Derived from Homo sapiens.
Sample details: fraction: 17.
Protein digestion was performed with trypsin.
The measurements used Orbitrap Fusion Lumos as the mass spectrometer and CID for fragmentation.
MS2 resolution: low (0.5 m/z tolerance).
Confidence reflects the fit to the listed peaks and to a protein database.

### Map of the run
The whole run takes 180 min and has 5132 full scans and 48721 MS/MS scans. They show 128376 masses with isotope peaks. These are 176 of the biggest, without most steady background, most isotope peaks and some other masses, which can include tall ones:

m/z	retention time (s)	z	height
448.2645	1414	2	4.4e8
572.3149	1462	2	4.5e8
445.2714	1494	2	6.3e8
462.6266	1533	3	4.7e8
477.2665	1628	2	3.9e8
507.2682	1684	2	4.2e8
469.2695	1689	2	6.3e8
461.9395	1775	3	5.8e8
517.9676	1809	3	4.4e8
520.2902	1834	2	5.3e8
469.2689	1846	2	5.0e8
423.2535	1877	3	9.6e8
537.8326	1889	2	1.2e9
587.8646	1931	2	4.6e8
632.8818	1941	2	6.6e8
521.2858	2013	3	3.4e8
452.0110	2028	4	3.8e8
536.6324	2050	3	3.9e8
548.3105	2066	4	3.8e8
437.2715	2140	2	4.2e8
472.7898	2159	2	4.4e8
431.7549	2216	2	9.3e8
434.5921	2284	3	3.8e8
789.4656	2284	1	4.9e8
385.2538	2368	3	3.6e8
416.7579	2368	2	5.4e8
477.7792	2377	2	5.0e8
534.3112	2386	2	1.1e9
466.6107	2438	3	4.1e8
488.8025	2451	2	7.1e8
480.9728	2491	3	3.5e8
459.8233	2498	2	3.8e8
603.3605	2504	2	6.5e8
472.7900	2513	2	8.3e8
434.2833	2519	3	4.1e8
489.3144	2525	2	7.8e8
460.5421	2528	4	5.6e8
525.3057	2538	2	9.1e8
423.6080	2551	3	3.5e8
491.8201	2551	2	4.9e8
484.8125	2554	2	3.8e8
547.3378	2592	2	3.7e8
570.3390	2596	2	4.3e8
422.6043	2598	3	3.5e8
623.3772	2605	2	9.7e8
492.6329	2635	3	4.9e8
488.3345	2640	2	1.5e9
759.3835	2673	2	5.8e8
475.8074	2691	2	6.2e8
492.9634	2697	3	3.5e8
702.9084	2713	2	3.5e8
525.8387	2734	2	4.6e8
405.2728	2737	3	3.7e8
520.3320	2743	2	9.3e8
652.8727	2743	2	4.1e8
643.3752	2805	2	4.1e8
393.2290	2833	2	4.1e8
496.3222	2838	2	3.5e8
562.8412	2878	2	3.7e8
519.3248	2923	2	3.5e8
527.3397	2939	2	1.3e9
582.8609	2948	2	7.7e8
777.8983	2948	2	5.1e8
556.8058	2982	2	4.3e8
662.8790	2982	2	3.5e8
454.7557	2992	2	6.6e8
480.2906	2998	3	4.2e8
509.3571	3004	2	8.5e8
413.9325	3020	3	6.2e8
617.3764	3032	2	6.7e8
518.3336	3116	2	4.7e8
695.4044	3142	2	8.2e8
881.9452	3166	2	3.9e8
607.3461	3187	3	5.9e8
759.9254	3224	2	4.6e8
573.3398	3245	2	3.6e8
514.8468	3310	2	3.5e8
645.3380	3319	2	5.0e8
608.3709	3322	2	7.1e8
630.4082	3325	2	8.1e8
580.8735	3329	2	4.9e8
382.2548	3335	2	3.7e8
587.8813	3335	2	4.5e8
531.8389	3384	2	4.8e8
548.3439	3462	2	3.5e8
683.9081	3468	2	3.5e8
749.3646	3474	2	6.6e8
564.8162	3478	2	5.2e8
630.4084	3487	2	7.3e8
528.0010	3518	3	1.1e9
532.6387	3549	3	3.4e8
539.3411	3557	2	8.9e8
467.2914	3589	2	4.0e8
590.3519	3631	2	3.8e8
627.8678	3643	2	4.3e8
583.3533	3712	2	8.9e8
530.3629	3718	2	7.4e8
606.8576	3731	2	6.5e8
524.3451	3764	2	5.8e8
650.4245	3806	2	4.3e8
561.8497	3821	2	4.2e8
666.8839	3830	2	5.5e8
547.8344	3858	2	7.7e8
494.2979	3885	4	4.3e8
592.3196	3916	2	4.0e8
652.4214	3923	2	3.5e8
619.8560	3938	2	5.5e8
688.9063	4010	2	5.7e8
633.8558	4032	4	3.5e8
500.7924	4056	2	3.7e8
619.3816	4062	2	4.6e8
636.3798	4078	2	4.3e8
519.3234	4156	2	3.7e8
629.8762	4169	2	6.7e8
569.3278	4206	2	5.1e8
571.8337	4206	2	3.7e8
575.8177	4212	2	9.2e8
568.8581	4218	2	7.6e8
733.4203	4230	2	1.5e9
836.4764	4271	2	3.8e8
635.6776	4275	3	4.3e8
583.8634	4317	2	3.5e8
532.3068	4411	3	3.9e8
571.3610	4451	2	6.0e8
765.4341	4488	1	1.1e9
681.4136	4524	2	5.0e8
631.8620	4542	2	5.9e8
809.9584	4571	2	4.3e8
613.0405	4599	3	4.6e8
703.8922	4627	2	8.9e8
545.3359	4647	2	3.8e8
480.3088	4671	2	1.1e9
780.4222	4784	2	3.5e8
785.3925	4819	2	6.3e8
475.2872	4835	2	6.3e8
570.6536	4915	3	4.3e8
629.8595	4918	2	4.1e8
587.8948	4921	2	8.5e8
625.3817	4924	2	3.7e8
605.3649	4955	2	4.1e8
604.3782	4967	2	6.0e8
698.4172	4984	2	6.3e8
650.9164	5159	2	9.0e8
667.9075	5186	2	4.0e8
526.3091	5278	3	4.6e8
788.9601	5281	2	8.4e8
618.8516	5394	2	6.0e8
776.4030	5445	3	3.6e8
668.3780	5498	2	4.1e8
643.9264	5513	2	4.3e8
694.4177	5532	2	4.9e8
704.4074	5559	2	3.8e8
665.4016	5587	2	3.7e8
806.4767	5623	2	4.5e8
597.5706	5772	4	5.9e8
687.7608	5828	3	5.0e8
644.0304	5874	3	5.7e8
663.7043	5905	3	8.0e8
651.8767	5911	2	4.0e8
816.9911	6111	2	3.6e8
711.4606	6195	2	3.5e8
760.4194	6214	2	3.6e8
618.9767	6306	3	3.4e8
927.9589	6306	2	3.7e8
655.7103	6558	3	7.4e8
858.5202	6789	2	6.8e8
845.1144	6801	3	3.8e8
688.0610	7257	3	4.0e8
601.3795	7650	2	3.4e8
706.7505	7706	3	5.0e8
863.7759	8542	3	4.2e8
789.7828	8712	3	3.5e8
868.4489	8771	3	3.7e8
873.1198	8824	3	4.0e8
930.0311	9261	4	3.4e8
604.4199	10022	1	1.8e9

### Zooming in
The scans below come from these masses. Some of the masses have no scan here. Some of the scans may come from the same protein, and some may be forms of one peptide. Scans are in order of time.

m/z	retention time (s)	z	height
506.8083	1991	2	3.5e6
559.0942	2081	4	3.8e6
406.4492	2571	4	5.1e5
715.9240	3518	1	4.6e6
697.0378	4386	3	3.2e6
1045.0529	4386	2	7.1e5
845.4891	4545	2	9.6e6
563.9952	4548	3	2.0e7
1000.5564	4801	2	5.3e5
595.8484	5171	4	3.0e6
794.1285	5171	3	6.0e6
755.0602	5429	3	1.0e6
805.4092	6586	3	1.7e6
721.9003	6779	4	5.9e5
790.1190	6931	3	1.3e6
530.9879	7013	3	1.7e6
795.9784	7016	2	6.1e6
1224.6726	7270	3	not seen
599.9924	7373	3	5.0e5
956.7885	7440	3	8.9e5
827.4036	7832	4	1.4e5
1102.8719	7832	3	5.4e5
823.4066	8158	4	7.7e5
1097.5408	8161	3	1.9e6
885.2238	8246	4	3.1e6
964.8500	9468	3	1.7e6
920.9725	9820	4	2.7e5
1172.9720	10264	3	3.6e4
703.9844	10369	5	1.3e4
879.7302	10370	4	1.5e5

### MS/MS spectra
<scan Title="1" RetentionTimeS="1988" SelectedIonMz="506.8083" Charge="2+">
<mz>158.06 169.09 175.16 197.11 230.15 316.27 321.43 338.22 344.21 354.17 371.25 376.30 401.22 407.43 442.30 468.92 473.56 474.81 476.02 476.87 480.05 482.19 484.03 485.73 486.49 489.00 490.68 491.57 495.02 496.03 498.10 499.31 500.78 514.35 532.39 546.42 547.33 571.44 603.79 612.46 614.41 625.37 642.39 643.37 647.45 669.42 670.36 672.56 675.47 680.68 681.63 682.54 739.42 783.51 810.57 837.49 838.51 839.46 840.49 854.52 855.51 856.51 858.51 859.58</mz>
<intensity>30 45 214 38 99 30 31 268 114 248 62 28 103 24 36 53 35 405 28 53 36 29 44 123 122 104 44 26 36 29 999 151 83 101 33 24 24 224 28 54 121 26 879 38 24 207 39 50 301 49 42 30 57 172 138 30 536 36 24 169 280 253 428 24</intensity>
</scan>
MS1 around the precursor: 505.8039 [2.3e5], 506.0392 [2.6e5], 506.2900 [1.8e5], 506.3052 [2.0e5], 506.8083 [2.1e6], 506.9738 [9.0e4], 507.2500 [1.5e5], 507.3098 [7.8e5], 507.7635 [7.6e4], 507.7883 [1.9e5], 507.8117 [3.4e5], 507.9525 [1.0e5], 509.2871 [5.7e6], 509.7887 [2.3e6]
Fragment assignments:
y1 +R	175.16
y3 +PV	371.25
y4 +A	442.30
y5 +G	499.31
y6 +L	612.46
y7 +G	669.42
b1 +(tmt)-N	344.21
b2 +G	401.22
b3 +L	514.35
b4 +G	571.44
b5 +A	642.39
b6 +P	739.42
b7 +V	838.51
y1-NH3	158.06
y3-NH3	354.17
b5-NH3	625.37
a1	316.27
a5	614.41
p-H2O 2+	498.10
b5 isotope	643.37
y7 isotope	670.36
b7 isotope	839.46
Best hit: (tmt)-NGLGAPVR
Estimated probability: 99%
From: Pumilio homolog 1 (PUM1, Q14671)

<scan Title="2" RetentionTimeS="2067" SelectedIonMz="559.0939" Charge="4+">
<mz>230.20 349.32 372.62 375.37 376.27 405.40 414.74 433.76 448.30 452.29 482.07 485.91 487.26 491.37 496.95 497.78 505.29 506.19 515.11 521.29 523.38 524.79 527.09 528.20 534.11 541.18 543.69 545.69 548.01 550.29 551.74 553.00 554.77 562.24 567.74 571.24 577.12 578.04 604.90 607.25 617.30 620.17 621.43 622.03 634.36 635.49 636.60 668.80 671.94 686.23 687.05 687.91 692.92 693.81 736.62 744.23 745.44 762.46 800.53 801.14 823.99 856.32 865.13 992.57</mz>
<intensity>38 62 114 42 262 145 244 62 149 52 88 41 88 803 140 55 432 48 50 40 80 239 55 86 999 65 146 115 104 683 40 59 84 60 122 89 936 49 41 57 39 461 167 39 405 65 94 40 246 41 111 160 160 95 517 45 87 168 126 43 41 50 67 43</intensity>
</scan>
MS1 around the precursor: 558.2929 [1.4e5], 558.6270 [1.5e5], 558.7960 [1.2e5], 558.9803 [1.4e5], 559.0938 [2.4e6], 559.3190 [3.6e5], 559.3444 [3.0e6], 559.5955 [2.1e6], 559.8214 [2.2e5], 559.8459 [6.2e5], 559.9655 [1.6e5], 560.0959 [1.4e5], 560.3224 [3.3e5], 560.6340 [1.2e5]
Fragment assignments:
y1 +K(tmt)	376.27
y2 +E	505.29
y3 +E	634.36
y4 +Q	762.46
y6 +TE	992.57
y6 2+	496.95
y10 2+	823.99
b3 2+ +(tmt)-K(tmt)K(tmt)T	523.38
b5 2+ +PV	621.43
b5 3+	414.74
b6 2+ +T	671.94
b7 2+ +E	736.62
b7 3+	491.37
b8 2+ +Q	800.53
b8 3+	534.11
b9 2+ +E	865.13
b9 3+	577.12
b10 3+ +E	620.17
y2-H2O	487.26
y3-NH3	617.30
y4-NH3	745.44
p-H2O 4+	554.77
y2 isotope	506.19
y3 isotope	635.49
Best hit: (tmt)-K(tmt)K(tmt)TPVTEQEEK(tmt)
Estimated probability: 99%
From: Sister chromatid cohesion protein PDS5 homolog B (PDS5B, Q9NTI5)

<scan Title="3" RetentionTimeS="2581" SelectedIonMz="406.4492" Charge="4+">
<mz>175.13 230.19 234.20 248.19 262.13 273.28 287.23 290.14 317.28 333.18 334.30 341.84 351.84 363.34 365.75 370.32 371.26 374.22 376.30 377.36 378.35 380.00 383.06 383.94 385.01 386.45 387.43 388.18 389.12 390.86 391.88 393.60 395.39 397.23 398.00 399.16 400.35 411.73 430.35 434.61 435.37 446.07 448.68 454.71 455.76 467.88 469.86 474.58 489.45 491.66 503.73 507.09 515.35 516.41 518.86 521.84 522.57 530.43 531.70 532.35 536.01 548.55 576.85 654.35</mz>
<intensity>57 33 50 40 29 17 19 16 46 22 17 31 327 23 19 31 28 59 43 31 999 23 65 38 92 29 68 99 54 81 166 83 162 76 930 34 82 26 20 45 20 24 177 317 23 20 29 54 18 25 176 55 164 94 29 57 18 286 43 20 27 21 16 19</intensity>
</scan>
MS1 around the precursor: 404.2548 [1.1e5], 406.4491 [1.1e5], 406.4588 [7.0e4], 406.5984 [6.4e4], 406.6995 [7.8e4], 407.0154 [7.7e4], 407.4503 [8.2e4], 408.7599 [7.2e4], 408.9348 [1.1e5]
Fragment assignments: none
Best hit: no peptide assigned

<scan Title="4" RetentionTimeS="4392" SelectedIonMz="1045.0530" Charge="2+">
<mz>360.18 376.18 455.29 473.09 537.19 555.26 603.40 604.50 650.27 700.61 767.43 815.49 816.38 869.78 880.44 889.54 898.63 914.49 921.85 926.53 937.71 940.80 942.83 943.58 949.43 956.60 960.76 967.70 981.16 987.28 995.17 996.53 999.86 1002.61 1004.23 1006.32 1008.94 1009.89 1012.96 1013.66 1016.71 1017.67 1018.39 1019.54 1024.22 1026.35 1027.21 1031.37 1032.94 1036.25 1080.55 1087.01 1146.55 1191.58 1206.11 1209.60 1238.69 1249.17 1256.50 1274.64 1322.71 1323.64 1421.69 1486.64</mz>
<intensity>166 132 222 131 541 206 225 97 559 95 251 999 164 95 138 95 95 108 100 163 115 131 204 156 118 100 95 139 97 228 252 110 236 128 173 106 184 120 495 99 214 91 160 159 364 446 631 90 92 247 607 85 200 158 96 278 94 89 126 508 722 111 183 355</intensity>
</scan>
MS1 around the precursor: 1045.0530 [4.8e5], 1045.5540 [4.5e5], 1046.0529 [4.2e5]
Fragment assignments:
y1 +K(tmt)	376.18
y3 +NI	603.40
y5 +PD	815.49
y6 +Q	943.58
y7 +H	1080.55
y8 +E	1209.60
y9 +L	1322.71
y10 +V	1421.69
b3 +(tmt)-SC(triox)S	555.26
b5 +LV	767.43
b6 +L	880.44
b8 +EH	1146.55
b9 +Q	1274.64
b11 +PD	1486.64
y6-NH3	926.53
y8-H2O	1191.58
b3-H2O	537.19
b4-H2O	650.27
p-H2O 2+	1036.25
y3 isotope	604.50
y5 isotope	816.38
y9 isotope	1323.64
Best hit: (tmt)-SC(triox)SLVLEHQPDNIK(tmt)
Estimated probability: 85%
Could also be: something unlisted - 15%
From: Peptidyl-prolyl cis-trans isomerase FKBP8 (FKBP8, Q14318)

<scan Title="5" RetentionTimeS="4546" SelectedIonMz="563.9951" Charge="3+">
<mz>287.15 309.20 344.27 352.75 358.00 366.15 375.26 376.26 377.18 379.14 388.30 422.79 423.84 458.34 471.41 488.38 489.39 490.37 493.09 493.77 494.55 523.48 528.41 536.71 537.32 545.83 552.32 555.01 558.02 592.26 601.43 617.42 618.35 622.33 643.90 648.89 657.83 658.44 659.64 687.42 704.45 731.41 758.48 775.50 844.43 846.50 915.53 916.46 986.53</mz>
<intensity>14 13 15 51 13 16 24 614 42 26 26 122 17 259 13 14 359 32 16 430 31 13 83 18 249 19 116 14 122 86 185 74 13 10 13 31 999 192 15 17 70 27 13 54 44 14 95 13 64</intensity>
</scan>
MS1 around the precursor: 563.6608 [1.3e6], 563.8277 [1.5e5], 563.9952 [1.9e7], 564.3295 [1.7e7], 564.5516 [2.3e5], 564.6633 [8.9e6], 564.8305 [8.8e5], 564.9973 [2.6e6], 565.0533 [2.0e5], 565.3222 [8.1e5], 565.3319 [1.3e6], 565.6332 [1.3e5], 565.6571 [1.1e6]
Fragment assignments:
y1 +K(tmt)	376.26
y2 +L	489.39
y4 +SQ	704.45
y4 2+	352.75
y5 +A	775.50
y5 2+	388.30
y6 +A	846.50
b4	731.41
b5 +L	844.43
b5 2+	422.79
b6 +A	915.53
b6 2+	458.34
b7 +A	986.53
b7 2+	493.77
b9 2+ +SQ	601.43
b10 2+ +L	657.83
b9-H2O 2+	592.26
b10-H2O 2+	648.89
b8-H2O 2+ or y8-H2O 2+	528.41
y8 2+ or b8 2+	537.32
p-H2O 3+	558.02
y1 isotope	377.18
y2 isotope	490.37
b6 isotope	916.46
Best hit: (tmt)-C(cam)LNNLAASQLK(tmt)
Estimated probability: 99%
From: Peptidyl-prolyl cis-trans isomerase FKBP8 (FKBP8, Q14318)

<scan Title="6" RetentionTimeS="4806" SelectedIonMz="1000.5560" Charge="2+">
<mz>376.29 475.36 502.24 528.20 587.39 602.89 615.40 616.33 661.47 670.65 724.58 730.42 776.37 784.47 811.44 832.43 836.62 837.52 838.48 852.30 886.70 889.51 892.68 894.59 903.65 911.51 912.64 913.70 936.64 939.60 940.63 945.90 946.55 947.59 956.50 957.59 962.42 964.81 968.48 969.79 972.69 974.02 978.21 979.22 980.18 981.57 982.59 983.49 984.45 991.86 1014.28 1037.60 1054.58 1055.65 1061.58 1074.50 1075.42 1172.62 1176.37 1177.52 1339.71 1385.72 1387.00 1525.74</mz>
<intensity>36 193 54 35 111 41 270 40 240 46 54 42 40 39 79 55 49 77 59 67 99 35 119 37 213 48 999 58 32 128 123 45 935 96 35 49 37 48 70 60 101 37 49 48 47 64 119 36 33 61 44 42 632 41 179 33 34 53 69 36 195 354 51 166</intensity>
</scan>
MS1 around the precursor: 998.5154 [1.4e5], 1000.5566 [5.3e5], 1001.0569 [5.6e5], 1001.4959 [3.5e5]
Fragment assignments:
y1 +K(tmt)	376.29
y2 +V	475.36
y4 +AD	661.47
y5 +D	776.37
y6 +I	889.51
y7 +G	946.55
y8 +N(deam)	1061.58
y11 +PVQ	1385.72
b3 +(tmt)-TNG	502.24
b4 +L	615.40
b6 +PV	811.44
b7 +Q	939.60
b8 +N(deam)	1054.58
b11 +GID	1339.71
b13 +AD	1525.74
y9-NH3	1172.62
b8-NH3	1037.60
a4	587.39
a7	911.51
b4 isotope	616.33
y7 isotope	947.59
b8 isotope	1055.65
Best hit: (tmt)-TNGLPVQN(deam)GIDADVK(tmt)
Estimated probability: 99%
From: Pumilio homolog 1 (PUM1, Q14671)

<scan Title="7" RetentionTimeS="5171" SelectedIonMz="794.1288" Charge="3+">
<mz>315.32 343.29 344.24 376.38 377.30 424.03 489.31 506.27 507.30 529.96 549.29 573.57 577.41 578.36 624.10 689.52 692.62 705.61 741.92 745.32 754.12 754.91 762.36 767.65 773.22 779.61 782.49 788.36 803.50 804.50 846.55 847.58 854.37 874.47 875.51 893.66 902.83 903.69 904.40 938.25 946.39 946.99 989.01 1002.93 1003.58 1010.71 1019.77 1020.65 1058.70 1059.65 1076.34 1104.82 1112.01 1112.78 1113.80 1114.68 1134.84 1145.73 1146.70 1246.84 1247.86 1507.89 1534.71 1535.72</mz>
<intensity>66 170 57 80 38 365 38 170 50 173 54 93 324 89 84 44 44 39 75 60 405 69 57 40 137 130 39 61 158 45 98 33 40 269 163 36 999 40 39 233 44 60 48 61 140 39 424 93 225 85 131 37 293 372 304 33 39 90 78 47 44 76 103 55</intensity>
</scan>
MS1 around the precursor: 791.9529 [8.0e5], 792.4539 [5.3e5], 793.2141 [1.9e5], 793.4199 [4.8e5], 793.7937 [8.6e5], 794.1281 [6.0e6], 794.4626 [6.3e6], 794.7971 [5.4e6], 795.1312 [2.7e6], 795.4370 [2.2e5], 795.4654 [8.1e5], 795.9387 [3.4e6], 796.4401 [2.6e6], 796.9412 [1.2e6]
Fragment assignments:
y1 +K(tmt)	376.38
y2 +L	489.31
y3 +K(tmt)	846.55
y3 2+	424.03
y5 +PD	1058.70
y5 2+	529.96
y6 +S	1145.73
y6 2+	573.57
y7 +T	1246.84
y7 2+	624.10
y8 2+ +Y	705.61
y9 2+ +P	754.12
y12 2+ +PEA	902.83
y13 2+ +A	938.25
y14 2+ +Y	1019.77
b1 +(tmt)-I	343.29
b2 +Y	506.27
b3 +A	577.41
b5 +PE	803.50
b6 +A	874.47
b12	1534.71
b13 2+ +K(tmt)	946.99
y12-H2O 2+	893.66
y14-H2O 2+	1010.71
a1	315.32
a3	549.29
b2 isotope	507.30
b3 isotope	578.36
b5 isotope	804.50
y3 isotope	847.58
b6 isotope	875.51
y5 isotope	1059.65
y6 isotope	1146.70
y7 isotope	1247.86
b12 isotope	1535.72
Best hit: (tmt)-IYAPEAPYTSPDK(tmt)LK(tmt)
Estimated probability: 99%
From: Sister chromatid cohesion protein PDS5 homolog B (PDS5B, Q9NTI5)

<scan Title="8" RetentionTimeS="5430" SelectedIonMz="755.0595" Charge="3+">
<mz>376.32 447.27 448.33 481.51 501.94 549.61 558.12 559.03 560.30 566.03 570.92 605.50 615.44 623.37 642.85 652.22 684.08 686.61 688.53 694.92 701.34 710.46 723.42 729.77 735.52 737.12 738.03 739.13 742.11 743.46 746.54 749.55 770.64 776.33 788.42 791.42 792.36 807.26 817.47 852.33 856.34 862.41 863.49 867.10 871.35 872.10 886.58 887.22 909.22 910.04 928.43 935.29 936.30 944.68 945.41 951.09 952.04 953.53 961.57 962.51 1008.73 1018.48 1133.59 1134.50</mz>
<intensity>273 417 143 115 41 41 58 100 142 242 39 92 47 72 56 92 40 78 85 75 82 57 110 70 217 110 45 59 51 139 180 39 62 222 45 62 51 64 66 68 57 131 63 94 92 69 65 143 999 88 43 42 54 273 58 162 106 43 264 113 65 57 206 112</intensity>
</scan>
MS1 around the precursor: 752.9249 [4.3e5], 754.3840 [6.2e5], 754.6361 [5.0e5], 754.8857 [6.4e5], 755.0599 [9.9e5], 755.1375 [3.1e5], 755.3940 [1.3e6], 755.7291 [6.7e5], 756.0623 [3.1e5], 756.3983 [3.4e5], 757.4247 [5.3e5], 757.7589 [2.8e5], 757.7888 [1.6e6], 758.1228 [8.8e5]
Fragment assignments:
y1 +K(tmt)	376.32
y2 +A	447.27
y3 +L	560.30
y4 +Q	688.53
y5 +E	817.47
y8 2+ +PSE	566.03
y9 2+ +D	623.37
y10 2+ +G	652.22
y11 2+ +V	701.34
y12 2+ +A	737.12
b4	791.42
b5 +A	862.41
b6 +V	961.57
b7 +G	1018.48
b8 +D	1133.59
b12 2+	788.42
b14 2+ +QL	909.22
b15 2+ +A	944.68
y2 isotope	448.33
b5 isotope	863.49
b6 isotope	962.51
b8 isotope	1134.50
Best hit: (tmt)-M(ox)EVWAVGDPSEEQLAK(tmt)
Estimated probability: 99%
From: MTOR-associated protein MEAK7 (MEAK7, Q6P9B6)

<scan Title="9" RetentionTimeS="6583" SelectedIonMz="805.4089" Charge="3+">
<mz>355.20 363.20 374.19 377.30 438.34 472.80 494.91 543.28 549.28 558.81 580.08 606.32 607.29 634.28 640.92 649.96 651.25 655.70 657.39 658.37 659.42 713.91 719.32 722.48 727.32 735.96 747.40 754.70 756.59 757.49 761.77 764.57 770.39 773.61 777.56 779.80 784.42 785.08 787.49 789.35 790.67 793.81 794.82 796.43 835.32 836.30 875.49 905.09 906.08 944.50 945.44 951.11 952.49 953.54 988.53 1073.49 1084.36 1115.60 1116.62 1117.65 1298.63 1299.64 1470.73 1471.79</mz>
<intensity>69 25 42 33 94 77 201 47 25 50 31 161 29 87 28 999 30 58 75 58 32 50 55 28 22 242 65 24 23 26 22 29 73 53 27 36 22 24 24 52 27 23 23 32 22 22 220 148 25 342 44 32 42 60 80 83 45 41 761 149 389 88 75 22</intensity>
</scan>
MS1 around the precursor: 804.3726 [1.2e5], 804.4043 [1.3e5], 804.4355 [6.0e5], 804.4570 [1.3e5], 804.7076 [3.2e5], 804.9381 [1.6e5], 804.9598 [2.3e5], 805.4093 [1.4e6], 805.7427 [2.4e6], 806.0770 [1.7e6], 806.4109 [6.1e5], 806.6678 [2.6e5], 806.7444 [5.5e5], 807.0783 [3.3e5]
Fragment assignments:
y3 +GMR	363.20
y5 +GE	549.28
y7 +IG	719.32
y9 +PQ	944.50
y9 2+	472.80
y10 +E	1073.49
y12 +PQ	1298.63
y12 2+	649.96
y13 2+ +Q	713.91
y14 2+ +L	770.39
b1 +(tmt)-F	377.30
b3 +PC(cam)	634.28
b4 +L	747.40
b5 +Q	875.49
b5 2+	438.34
b6 +L	988.53
b6 2+	494.91
b7 +Q	1116.62
b10 +PQE	1470.73
b10 2+	735.96
b11 2+ +P	784.42
b13 2+ +QI	905.09
y6 or a3	606.32
y9 isotope	945.44
b7 isotope	1117.65
y12 isotope	1299.64
b10 isotope	1471.79
Best hit: (tmt)-FPC(cam)LQLQPQEPQIGGEGMR
Estimated probability: 99%
From: tRNA (cytosine(72)-C(5))-methyltransferase NSUN6 (NSUN6, Q8TEA1)

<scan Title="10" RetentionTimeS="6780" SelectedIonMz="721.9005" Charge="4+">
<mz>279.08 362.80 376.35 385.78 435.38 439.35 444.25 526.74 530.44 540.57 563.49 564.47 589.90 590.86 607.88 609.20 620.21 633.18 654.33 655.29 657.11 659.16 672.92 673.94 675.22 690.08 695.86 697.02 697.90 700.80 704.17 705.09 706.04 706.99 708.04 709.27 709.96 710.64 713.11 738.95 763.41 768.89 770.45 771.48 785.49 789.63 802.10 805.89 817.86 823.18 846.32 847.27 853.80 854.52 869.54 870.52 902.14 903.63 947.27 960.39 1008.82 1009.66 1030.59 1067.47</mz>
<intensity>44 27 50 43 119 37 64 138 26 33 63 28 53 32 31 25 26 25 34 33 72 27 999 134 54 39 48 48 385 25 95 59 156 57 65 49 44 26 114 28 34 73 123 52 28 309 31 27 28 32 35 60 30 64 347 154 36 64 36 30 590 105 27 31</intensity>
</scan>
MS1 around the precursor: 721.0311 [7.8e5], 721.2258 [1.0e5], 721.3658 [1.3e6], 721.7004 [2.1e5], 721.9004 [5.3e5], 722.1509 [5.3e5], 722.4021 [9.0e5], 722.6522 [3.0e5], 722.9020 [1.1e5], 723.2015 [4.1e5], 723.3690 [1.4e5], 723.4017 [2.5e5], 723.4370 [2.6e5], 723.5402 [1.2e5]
Fragment assignments:
y1 +K(tmt)	376.35
y12 2+	789.63
y12 3+	526.74
y14 2+ +VE	903.63
y16 2+ +PI	1008.82
y16 3+	672.92
y17 3+ +V	706.04
b5	770.45
b6 +V	869.54
b6 2+	435.38
b5 isotope	771.48
b6 isotope	870.52
Best hit: (tmt)-QQNGIVPIVEPEILPDGDHDLK(tmt)
Estimated probability: 90%
From: Fructose-bisphosphate aldolase A (ALDOA, P04075) (or a close relative)

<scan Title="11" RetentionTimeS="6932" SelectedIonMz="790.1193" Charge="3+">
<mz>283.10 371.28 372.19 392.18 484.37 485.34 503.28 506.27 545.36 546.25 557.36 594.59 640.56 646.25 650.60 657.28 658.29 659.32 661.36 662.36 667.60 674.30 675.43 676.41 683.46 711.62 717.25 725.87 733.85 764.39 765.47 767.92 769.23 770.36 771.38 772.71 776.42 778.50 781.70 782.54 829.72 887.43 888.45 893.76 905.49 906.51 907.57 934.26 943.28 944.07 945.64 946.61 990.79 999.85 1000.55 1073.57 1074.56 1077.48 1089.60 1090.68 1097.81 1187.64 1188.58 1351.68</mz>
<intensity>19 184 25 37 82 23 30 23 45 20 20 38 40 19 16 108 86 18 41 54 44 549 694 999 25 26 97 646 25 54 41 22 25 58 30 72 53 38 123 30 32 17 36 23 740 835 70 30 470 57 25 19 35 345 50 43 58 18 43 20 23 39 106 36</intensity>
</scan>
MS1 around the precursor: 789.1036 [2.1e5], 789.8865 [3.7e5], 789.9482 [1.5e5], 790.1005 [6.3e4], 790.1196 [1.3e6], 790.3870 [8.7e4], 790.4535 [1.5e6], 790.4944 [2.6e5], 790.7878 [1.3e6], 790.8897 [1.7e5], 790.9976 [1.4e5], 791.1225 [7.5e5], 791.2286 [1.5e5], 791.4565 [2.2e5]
Fragment assignments:
y3 +PVR	371.28
y4 +L	484.37
y11 2+	640.56
y17 2+	906.51
b3 +(tmt)-TLL	557.36
b7	945.64
b9 +GS	1089.60
b16 2+	943.28
b17 2+ +L	999.85
b19 2+ +PV	1097.81
b6-H2O	764.39
y3 isotope	372.19
y4 isotope	485.34
b7 isotope	946.61
b9 isotope	1090.68
Best hit: (tmt)-TLLGPAYGSPIEQTQVLPVR
Estimated probability: 90%
From: Cilia- and flagella-associated protein 251 (CFAP251, Q8TBY9)

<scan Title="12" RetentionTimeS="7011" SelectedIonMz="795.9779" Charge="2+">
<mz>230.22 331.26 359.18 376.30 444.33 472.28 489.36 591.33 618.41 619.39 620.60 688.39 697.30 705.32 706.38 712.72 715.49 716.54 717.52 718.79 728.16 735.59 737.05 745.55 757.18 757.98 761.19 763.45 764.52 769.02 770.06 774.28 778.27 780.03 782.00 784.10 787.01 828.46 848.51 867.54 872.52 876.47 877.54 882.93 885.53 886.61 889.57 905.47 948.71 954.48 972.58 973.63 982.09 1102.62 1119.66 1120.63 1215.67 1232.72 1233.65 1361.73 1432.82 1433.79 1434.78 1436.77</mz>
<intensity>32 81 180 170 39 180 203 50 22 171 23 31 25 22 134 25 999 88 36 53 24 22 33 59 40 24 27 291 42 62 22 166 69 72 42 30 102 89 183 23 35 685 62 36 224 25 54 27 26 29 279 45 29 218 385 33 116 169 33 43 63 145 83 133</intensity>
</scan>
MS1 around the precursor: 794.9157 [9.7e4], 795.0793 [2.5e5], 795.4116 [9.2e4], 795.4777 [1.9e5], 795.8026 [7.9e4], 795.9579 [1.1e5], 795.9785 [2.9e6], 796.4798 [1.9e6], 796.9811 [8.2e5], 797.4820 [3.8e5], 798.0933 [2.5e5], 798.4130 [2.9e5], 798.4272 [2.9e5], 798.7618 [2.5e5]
Fragment assignments:
y1 +K(tmt)	376.30
y2 +L	489.36
y3 +E	618.41
y4 +P	715.49
y5 +L	828.46
y6 +G	885.53
y7 +S	972.58
y8 +F	1119.66
y9 +I	1232.72
b1 +(tmt)-E	359.18
b2 +I	472.28
b3 +F	619.39
b4 +S	706.38
b5 +G	763.45
b6 +L	876.47
b8 +PE	1102.62
b9 +L	1215.67
y6-H2O	867.54
y7-H2O	954.48
b4-H2O	688.39
a1	331.26
a2	444.33
a3	591.33
a6	848.51
p-H2O 2+	787.01
y4 isotope	716.54
b5 isotope	764.52
b6 isotope	877.54
y6 isotope	886.61
y8 isotope	1120.63
y9 isotope	1233.65
Best hit: (tmt)-EIFSGLPELK(tmt)
Estimated probability: 99%
From: tRNA (cytosine(72)-C(5))-methyltransferase NSUN6 (NSUN6, Q8TEA1)

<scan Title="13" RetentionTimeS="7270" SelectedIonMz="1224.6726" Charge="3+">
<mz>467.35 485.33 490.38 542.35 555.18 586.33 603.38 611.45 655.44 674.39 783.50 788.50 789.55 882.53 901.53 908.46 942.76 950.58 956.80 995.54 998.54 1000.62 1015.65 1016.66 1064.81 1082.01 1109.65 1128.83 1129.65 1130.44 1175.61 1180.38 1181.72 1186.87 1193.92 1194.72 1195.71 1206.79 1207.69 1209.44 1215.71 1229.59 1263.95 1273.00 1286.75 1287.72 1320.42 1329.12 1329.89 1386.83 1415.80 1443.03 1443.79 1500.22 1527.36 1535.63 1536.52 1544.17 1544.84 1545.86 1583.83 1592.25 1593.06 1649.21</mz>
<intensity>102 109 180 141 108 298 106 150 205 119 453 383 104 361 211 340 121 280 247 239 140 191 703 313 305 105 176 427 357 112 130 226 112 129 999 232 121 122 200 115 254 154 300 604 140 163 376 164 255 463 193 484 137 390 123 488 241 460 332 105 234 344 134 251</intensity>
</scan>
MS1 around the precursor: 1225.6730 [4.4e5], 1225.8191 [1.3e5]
Fragment assignments:
y2 +NK(tmt)	490.38
y3 +I	603.38
y4 +A	674.39
y5 +N	788.50
y6 +L	901.53
y7 +N	1015.65
y8 +I	1128.83
y9 +S	1215.71
y10 +A	1286.75
y11 +E	1415.80
y12 +E	1544.84
y20 2+	1175.61
y28 2+	1544.17
b3 +(tmt)-RTV	586.33
b7	950.58
b10 2+ +TGI	611.45
b17 2+	956.80
b19 2+ +SE	1064.81
b21 2+ +EE	1193.92
b22 2+ +A	1229.59
b23 2+ +S	1273.00
b24 2+ +I	1329.12
b26 2+ +NL	1443.03
b27 2+ +N	1500.22
b28 2+ +A	1535.63
b29 2+ +I	1592.25
b30 2+ +N	1649.21
y7-NH3	998.54
b24-H2O 2+	1320.42
a4	655.44
y5 isotope	789.55
y7 isotope	1016.66
y8 isotope	1129.65
y12 isotope	1545.86
Best hit: (tmt)-RTVPPAVTGITFLSGGQSEEEASINLNAINK(tmt)
Estimated probability: 99%
From: Fructose-bisphosphate aldolase A (ALDOA, P04075)

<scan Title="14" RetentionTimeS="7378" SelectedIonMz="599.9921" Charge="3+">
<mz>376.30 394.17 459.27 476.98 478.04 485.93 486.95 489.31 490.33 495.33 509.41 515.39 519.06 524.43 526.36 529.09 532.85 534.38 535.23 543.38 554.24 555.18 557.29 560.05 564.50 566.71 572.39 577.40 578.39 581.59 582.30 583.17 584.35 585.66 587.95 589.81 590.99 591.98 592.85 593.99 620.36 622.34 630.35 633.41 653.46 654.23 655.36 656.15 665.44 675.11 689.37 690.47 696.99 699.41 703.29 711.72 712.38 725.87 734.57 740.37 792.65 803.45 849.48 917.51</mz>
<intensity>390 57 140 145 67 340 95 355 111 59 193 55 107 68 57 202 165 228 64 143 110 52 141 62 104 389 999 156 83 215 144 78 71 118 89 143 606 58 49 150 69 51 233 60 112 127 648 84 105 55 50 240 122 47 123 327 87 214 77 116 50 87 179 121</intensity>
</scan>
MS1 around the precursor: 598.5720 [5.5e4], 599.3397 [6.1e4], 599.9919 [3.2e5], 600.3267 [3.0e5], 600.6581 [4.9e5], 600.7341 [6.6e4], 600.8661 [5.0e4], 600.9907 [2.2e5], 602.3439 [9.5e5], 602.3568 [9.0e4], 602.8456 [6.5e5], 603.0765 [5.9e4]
Fragment assignments:
y1 +K(tmt)	376.30
y2 +L	489.31
y3 +M	620.36
y4 +N	734.57
y6 2+ +AF	476.98
b6	917.51
b6 2+	459.27
b8 2+ +FN	589.81
b9 2+ +M	655.36
b10 2+ +L	711.72
b4-H2O	699.41
y2 isotope	490.33
Best hit: (tmt)-MNELEAFNMLK(tmt)
Estimated probability: 90%
From: Probable methyltransferase-like protein 25 (METTL25, Q8N6Q8)

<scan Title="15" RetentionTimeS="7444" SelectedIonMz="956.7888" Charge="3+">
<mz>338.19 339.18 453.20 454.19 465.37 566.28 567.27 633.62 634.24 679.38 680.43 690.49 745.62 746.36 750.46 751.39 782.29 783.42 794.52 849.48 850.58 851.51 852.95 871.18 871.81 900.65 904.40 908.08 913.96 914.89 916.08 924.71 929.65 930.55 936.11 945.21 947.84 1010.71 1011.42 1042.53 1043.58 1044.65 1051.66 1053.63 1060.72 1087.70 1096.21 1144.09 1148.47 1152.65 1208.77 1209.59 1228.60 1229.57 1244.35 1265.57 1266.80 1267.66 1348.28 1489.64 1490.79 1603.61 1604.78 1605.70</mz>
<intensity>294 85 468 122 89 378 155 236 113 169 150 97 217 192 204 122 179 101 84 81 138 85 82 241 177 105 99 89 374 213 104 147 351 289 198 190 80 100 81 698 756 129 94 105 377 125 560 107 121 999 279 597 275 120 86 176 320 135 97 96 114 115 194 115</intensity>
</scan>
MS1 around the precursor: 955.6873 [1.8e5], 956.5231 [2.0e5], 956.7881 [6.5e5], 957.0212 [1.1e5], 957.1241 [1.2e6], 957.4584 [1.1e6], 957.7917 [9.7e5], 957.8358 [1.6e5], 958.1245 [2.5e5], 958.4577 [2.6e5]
Fragment assignments:
y2 +YR	338.19
y3 +D	453.20
y4 +L	566.28
y5 +L	679.38
y6 +A	750.46
y7 +V	849.48
y9 +GM(ox)	1053.63
y11 +PD	1265.57
y11 2+	633.62
y12 2+ +N	690.49
y16 2+	913.96
b4	782.29
b5 +F	929.65
b6 +I	1042.53
b8 +GE	1228.60
b10 +NM(ox)	1489.64
b11 +N	1603.61
b15 2+	1010.71
b19 2+	1208.77
y3 isotope	454.19
y4 isotope	567.27
y6 isotope	751.39
b4 isotope	783.42
b8 isotope	1229.57
Best hit: (tmt)-NYQFFIGENM(ox)NPDGM(ox)VALLDYR
Estimated probability: 99%
From: Translationally-controlled tumor protein (TPT1, P13693)

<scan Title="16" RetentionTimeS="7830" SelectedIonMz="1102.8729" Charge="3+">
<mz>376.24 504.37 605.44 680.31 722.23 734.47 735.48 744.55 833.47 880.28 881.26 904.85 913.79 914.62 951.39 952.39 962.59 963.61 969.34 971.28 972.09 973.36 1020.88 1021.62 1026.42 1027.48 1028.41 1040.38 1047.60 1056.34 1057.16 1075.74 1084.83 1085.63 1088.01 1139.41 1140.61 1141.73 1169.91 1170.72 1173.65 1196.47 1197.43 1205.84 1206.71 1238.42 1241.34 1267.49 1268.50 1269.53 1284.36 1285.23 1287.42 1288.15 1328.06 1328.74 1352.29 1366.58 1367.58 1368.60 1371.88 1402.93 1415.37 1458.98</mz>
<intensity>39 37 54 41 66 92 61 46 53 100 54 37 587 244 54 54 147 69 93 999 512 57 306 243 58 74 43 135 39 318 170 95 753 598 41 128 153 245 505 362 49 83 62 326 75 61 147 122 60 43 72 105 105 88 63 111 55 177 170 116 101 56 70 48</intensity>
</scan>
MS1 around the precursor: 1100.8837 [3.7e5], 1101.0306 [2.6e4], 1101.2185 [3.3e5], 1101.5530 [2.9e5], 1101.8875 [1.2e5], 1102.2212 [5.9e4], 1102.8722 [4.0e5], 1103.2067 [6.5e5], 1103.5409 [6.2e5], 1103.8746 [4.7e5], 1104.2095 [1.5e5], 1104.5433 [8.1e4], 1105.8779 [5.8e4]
Fragment assignments:
y1 +K(tmt)	376.24
y2 +Q	504.37
y3 +T	605.44
y4 +E	734.47
y5 +V	833.47
y6 +E	962.59
y7 +I	1075.74
y10 2+ +QHF	744.55
y13 2+ +PQL	913.79
y14 2+ +D	971.28
y15 2+ +V	1020.88
y16 2+ +A	1056.34
y17 2+ +G	1084.83
y19 2+ +GL	1169.91
y22 2+ +SAA	1284.36
b10	969.34
b11 +G	1026.42
b12 +L	1139.41
b13 +G	1196.47
b14 +A	1267.49
b15 +V	1366.58
b25 2+	1287.42
b7-H2O	722.23
b9-H2O	880.28
b10-H2O	951.39
b9-H2O isotope	881.26
y6 isotope	963.61
b13 isotope	1197.43
b14 isotope	1268.50
b15 isotope	1367.58
Best hit: (ac)-M(ox)DSSSSSSAAGLGAVDPQLQHFIEVETQK(tmt)
Estimated probability: 99%
From: Mitochondrial import inner membrane translocase subunit Tim8 A (TIMM8A, O60220)

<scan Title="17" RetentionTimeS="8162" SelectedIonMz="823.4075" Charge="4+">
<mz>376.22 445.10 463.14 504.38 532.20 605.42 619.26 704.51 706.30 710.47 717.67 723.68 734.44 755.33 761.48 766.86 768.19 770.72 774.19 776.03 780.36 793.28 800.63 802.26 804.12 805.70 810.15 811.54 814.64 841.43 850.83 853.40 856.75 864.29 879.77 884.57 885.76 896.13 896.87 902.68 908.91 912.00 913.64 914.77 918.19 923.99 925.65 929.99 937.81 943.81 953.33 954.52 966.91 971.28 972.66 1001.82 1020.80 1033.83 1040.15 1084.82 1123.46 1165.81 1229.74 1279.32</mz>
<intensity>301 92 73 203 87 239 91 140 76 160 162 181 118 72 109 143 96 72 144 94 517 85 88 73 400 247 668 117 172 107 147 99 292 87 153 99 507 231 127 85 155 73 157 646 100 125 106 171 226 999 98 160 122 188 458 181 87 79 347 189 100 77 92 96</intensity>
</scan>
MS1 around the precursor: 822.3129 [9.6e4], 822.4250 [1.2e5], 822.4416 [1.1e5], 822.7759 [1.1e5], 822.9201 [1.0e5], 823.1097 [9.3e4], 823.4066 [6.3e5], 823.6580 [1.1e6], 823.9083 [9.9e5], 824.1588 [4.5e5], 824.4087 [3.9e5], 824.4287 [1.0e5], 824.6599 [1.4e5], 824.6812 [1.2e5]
Compared with scan 16, this peptide measures about 16.00 Da lighter. Shared peaks include that scan's y2, y3, y4, y13 2+, y14 2+, y15 2+ and y17 2+. Shifted by that mass, divided by the ion's charge: scan 16's b10 to 953.33, b12 to 1123.46, b25 2+ to 1279.32.
Fragment assignments:
y2 +QK(tmt)	504.38
y3 +T	605.42
y4 +E	734.44
y13 2+	913.64
y14 2+ +D	971.28
y15 2+ +V	1020.80
y17 2+ +GA	1084.82
y17 3+	723.68
y19 3+ +GL	780.36
y20 3+ +A	804.12
y22 3+ +SA	856.75
y23 3+ +S	885.76
y24 3+ +S	914.77
y25 3+ +S	943.81
y26 3+ +S	972.66
y27 3+ +S	1001.82
y28 3+ +D	1040.15
b4	463.14
b10	953.33
b12 +GL	1123.46
b19 2+	902.68
b24 2+	1229.74
b25 2+ +V	1279.32
b4-H2O	445.10
b5-H2O	532.20
b6-H2O	619.26
b7-H2O	706.30
b8-H2O	793.28
b9-H2O	864.29
y1 or b3	376.22
Best hit: (ac)-MDSSSSSSAAGLGAVDPQLQHFIEVETQK(tmt)
Estimated probability: 99%
From: Mitochondrial import inner membrane translocase subunit Tim8 A (TIMM8A, O60220)

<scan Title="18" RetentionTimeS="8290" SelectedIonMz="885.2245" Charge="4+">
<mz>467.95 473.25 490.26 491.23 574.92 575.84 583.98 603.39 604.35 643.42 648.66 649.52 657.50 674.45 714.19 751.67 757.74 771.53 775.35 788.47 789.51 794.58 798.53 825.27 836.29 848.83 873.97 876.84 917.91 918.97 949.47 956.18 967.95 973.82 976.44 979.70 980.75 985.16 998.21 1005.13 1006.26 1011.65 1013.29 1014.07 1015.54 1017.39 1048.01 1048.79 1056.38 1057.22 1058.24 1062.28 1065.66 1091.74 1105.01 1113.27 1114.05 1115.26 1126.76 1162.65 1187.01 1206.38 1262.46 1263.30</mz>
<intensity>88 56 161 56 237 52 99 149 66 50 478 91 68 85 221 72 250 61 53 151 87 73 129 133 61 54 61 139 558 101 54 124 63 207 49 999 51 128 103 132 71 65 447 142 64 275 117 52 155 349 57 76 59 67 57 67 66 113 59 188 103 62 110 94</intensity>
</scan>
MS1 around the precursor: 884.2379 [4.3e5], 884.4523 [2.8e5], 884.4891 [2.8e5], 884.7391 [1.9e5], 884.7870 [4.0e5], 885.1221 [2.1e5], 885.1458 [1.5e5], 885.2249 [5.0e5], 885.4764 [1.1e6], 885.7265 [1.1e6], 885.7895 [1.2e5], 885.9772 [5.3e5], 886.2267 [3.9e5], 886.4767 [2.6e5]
Fragment assignments:
y2 +NK(tmt)	490.26
y3 +I	603.39
y4 +A	674.45
y5 +N	788.47
y7 +NL	1015.54
y15 2+	956.18
y17 2+ +GG	1013.29
y18 2+ +S	1056.38
y19 2+ +L	1113.27
y20 2+ +F	1187.01
b6	794.58
b9 +TGI	1065.66
b19 2+	1062.28
b20 2+ +E	1126.76
b23 2+ +ASI	1262.46
y2-NH3	473.25
y5-NH3	771.53
y2 isotope	491.23
y3 isotope	604.35
y5 isotope	789.51
Best hit: (tmt)-TVPPAVTGITFLSGGQSEEEASINLNAINK(tmt) with a sodium ion in place of a proton (+21.982 Da) (unlocalised)
Estimated probability: 40%
Could also be: something unlisted - 60%
From: Fructose-bisphosphate aldolase A (ALDOA, P04075), if the peptide is right

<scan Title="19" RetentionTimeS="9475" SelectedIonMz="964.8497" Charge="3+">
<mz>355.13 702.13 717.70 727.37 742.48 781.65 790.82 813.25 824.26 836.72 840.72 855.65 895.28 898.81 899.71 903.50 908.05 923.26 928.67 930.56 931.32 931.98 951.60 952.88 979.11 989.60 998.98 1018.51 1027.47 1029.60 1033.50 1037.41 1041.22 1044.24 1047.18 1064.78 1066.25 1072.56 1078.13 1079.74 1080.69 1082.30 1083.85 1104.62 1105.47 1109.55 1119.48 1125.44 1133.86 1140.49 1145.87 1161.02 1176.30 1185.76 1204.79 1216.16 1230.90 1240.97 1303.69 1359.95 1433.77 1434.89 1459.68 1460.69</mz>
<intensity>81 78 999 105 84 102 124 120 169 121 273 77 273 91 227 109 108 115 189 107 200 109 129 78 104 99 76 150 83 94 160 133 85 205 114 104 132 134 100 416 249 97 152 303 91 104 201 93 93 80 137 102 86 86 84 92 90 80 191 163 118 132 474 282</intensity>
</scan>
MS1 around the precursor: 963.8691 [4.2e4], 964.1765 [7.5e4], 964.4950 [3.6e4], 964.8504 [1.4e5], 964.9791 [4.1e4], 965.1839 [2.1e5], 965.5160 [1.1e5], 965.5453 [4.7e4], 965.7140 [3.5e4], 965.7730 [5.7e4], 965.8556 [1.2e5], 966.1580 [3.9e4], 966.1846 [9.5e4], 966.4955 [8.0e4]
Fragment assignments:
y6	727.37
y7 +I	840.72
y10 +PAA	1079.74
y13 +PQE	1433.77
y13 2+	717.70
y16 2+ +PEE	895.28
y17 2+ +D	952.88
y21 2+	1161.02
b6	742.48
b8 +C(cam)S	989.60
b9 +D	1104.62
b12 +PEE	1459.68
b18 2+	1027.47
b19 2+ +I	1083.85
b20 2+ +I	1140.49
b24 2+	1359.95
y10 isotope	1080.69
b9 isotope	1105.47
y13 isotope	1434.89
b12 isotope	1460.69
Best hit: (tmt)-LAGTGLC(cam)SDPEEPQEPAAIIVNLLR
Estimated probability: 90%
From: NLR family member X1 (NLRX1, Q86UT6)

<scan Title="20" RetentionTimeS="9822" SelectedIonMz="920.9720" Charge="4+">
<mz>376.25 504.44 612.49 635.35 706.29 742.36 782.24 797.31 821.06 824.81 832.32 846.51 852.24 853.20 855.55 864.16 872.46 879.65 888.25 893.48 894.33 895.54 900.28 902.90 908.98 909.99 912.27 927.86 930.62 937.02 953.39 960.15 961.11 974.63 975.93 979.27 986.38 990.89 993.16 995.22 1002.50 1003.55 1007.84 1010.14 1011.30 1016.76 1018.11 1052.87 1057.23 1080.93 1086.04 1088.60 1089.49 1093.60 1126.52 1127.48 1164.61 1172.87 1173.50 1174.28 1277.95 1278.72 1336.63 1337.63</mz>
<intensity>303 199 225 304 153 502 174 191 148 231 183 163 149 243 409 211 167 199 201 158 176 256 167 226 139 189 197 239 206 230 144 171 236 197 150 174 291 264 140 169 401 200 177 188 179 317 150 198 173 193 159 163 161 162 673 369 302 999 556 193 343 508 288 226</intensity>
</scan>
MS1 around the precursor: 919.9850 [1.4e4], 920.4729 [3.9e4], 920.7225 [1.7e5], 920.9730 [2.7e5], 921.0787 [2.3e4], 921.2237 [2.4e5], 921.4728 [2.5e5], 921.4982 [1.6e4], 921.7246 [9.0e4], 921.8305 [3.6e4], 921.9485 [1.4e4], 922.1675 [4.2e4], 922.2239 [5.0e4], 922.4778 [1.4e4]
Fragment assignments:
y1 +K(tmt)	376.25
y2 +Q	504.44
y3 +M	635.35
y4 +A	706.29
y13 2+	895.54
y17 2+	1088.60
y19 2+ +PA	1172.87
y21 2+ +PL	1277.95
b8	1126.52
b10 +PL	1336.63
b15-H2O 2+	879.65
b16-H2O 2+	937.02
b8 isotope	1127.48
b10 isotope	1337.63
Best hit: (tmt)-M(ox)YPTDDSAPLPAGTLDQPLFEVIQEAMQK(tmt) isolated at M+1
Estimated probability: 85%
Could also be: something unlisted - 15%
From: Glycogen debranching enzyme (AGL, P35573)

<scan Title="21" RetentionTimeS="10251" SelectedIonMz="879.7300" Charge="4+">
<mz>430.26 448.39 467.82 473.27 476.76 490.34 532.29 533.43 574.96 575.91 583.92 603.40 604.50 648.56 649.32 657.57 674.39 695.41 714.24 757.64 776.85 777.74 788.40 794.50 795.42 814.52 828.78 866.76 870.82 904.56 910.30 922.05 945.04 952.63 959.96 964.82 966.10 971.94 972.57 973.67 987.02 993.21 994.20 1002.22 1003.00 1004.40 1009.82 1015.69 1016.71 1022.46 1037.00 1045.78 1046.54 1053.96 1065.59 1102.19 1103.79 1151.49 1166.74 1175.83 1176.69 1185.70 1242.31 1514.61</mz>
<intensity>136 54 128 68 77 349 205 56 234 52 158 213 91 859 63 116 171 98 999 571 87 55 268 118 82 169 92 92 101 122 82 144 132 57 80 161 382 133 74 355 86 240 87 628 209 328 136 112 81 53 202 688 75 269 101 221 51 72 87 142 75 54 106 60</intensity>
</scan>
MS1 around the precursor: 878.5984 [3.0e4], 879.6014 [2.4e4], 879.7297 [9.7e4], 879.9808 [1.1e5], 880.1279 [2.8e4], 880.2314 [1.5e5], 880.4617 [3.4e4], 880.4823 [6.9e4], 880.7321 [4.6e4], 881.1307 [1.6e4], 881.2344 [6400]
Compared with scan 13, this peptide measures about 156.11 Da lighter. The peaks in common include that scan's y2, y3, y4, y5, y7 and y20 2+. Moved by the same mass, divided by the ion's charge: scan 13's b3 to 430.26 (b2 here), b7 to 794.50 (b6 here), b19 2+ to 987.02 (b18 2+ here).
Fragment assignments:
y2 +NK(tmt)	490.34
y3 +I	603.40
y4 +A	674.39
y5 +N	788.40
y7 +NL	1015.69
y15 2+	945.04
y16 2+ +G	973.67
y17 2+ +G	1002.22
y18 2+ +S	1045.78
y19 2+ +L	1102.19
y20 2+ +F	1175.83
b2 +(tmt)-TV	430.26
b5 +PPA	695.41
b6 +V	794.50
b7 2+ +T	448.39
b8 +G	952.63
b8 2+	476.76
b9 +I	1065.59
b13 2+	757.64
b15 2+ +GG	814.52
b17 2+ +QS	922.05
b18 2+ +E	987.02
y2-NH3	473.27
y17-H2O 2+	993.21
b22-H2O 2+	1185.70
b23-H2O 2+	1242.31
b10 or y20-H2O 2+	1166.74
y3 isotope	604.50
y7 isotope	1016.71
Best hit: (tmt)-TVPPAVTGITFLSGGQSEEEASINLNAINK(tmt)
Estimated probability: 99%
From: Fructose-bisphosphate aldolase A (ALDOA, P04075)

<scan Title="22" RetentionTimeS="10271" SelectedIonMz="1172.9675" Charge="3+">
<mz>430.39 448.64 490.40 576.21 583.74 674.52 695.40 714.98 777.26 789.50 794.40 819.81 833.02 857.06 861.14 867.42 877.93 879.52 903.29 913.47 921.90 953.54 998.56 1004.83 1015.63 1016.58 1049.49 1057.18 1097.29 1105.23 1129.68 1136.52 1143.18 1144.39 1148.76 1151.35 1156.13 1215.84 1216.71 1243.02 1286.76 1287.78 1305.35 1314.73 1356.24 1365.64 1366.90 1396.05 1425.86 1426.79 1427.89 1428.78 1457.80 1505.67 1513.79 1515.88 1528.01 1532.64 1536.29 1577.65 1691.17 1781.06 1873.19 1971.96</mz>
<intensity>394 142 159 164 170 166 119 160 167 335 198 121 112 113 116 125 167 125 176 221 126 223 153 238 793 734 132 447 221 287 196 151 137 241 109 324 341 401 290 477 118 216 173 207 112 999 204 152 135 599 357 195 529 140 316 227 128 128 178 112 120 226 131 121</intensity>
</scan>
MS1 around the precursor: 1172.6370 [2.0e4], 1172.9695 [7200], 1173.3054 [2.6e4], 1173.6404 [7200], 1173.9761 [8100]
Relative to scan 21, the neutral mass is about 0.99 Da heavier. Shared peaks include that scan's b2, b5, b6, b17 2+, y2 and y4.
Fragment assignments:
y2 +NK(tmt)	490.40
y4 +AI	674.52
y5 +N(deam)	789.50
y7 +NL	1016.58
y8 +I	1129.68
y9 +S	1216.71
y10 +A	1287.78
b2 +(tmt)-TV	430.39
b5 +PPA	695.40
b6 +V	794.40
b12	1426.79
b13 +S	1513.79
b17 2+	921.90
b18 +E	1971.96
b21 2+ +EEA	1151.35
b27 2+	1457.80
y7-H2O	998.56
b10-H2O	1148.76
b12 isotope	1427.89
Best hit: (tmt)-TVPPAVTGITFLSGGQSEEEASINLN(deam)AINK(tmt)
Estimated probability: 70%
Could also be: (tmt)-TVPPAVTGITFLSGGQSEEEASIN(deam)LNAINK(tmt) - 15%
From: Fructose-bisphosphate aldolase A (ALDOA, P04075)

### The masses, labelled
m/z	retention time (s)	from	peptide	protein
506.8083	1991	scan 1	(tmt)-NGLGAPVR	PUM1
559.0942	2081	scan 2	(tmt)-K(tmt)K(tmt)TPVTEQEEK(tmt)	PDS5B
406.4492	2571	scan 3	no label	-
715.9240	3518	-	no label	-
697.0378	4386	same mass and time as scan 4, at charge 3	(tmt)-SC(triox)SLVLEHQPDNIK(tmt)	FKBP8
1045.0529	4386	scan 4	(tmt)-SC(triox)SLVLEHQPDNIK(tmt)	FKBP8
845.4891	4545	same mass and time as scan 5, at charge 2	(tmt)-C(cam)LNNLAASQLK(tmt)	FKBP8
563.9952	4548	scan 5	(tmt)-C(cam)LNNLAASQLK(tmt)	FKBP8
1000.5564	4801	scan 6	(tmt)-TNGLPVQN(deam)GIDADVK(tmt)	PUM1
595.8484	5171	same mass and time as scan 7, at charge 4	(tmt)-IYAPEAPYTSPDK(tmt)LK(tmt)	PDS5B
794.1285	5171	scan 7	(tmt)-IYAPEAPYTSPDK(tmt)LK(tmt)	PDS5B
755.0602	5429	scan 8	(tmt)-M(ox)EVWAVGDPSEEQLAK(tmt)	MEAK7
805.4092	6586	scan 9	(tmt)-FPC(cam)LQLQPQEPQIGGEGMR	NSUN6
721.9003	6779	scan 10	(tmt)-QQNGIVPIVEPEILPDGDHDLK(tmt)	ALDOA (or a close relative)
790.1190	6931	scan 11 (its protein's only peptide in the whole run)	(tmt)-TLLGPAYGSPIEQTQVLPVR	CFAP251 (rests on one peptide)
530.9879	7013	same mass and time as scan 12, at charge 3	(tmt)-EIFSGLPELK(tmt)	NSUN6
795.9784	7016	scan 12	(tmt)-EIFSGLPELK(tmt)	NSUN6
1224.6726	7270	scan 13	(tmt)-RTVPPAVTGITFLSGGQSEEEASINLNAINK(tmt)	ALDOA
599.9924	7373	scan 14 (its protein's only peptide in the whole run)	(tmt)-MNELEAFNMLK(tmt)	METTL25 (rests on one peptide)
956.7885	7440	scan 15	(tmt)-NYQFFIGENM(ox)NPDGM(ox)VALLDYR	TPT1
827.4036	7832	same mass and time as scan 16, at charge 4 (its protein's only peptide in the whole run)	(ac)-M(ox)DSSSSSSAAGLGAVDPQLQHFIEVETQK(tmt)	TIMM8A (rests on one peptide)
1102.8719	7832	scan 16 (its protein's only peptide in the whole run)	(ac)-M(ox)DSSSSSSAAGLGAVDPQLQHFIEVETQK(tmt)	TIMM8A (rests on one peptide)
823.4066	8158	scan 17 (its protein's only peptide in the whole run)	(ac)-MDSSSSSSAAGLGAVDPQLQHFIEVETQK(tmt)	TIMM8A (rests on one peptide)
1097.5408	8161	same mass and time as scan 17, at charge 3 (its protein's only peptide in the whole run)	(ac)-MDSSSSSSAAGLGAVDPQLQHFIEVETQK(tmt)	TIMM8A (rests on one peptide)
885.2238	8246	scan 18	(tmt)-TVPPAVTGITFLSGGQSEEEASINLNAINK(tmt) and a sodium ion in place of a proton (+21.982 Da), position not fixed by the fragments (only a guess)	ALDOA, if the peptide is right
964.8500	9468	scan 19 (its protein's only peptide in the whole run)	(tmt)-LAGTGLC(cam)SDPEEPQEPAAIIVNLLR	NLRX1 (rests on one peptide)
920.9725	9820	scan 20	(tmt)-M(ox)YPTDDSAPLPAGTLDQPLFEVIQEAMQK(tmt) isolated at M+1	AGL
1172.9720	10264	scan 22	(tmt)-TVPPAVTGITFLSGGQSEEEASINLN(deam)AINK(tmt) (site uncertain)	ALDOA
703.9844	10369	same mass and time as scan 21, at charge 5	(tmt)-TVPPAVTGITFLSGGQSEEEASINLNAINK(tmt)	ALDOA
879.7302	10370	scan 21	(tmt)-TVPPAVTGITFLSGGQSEEEASINLNAINK(tmt)	ALDOA

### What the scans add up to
- Scans 1 and 6: 2 peptides of Pumilio homolog 1 (PUM1, Q14671). These scans cover residues 279-293 and 573-580 of its 1186 residues.
- Scans 2 and 7: 2 peptides of Sister chromatid cohesion protein PDS5 homolog B (PDS5B, Q9NTI5). These scans cover residues 90-104 and 1218-1228 of its 1447 residues.
- Scans 4 and 5: 2 peptides of Peptidyl-prolyl cis-trans isomerase FKBP8 (FKBP8, Q14318). These scans cover residues 274-284 and 294-307 of its 412 residues.
- Scans 9 and 12: 2 peptides of tRNA (cytosine(72)-C(5))-methyltransferase NSUN6 (NSUN6, Q8TEA1). These scans cover residues 183-192 and 391-409 of its 469 residues.
- Scans 10, 13, 21 and 22: 3 peptides of Fructose-bisphosphate aldolase A (ALDOA, P04075). These scans cover residues 179-200 and 259-289 of its 364 residues. 1 of the peptides could also come from a close relative. Scan 18 may belong here too.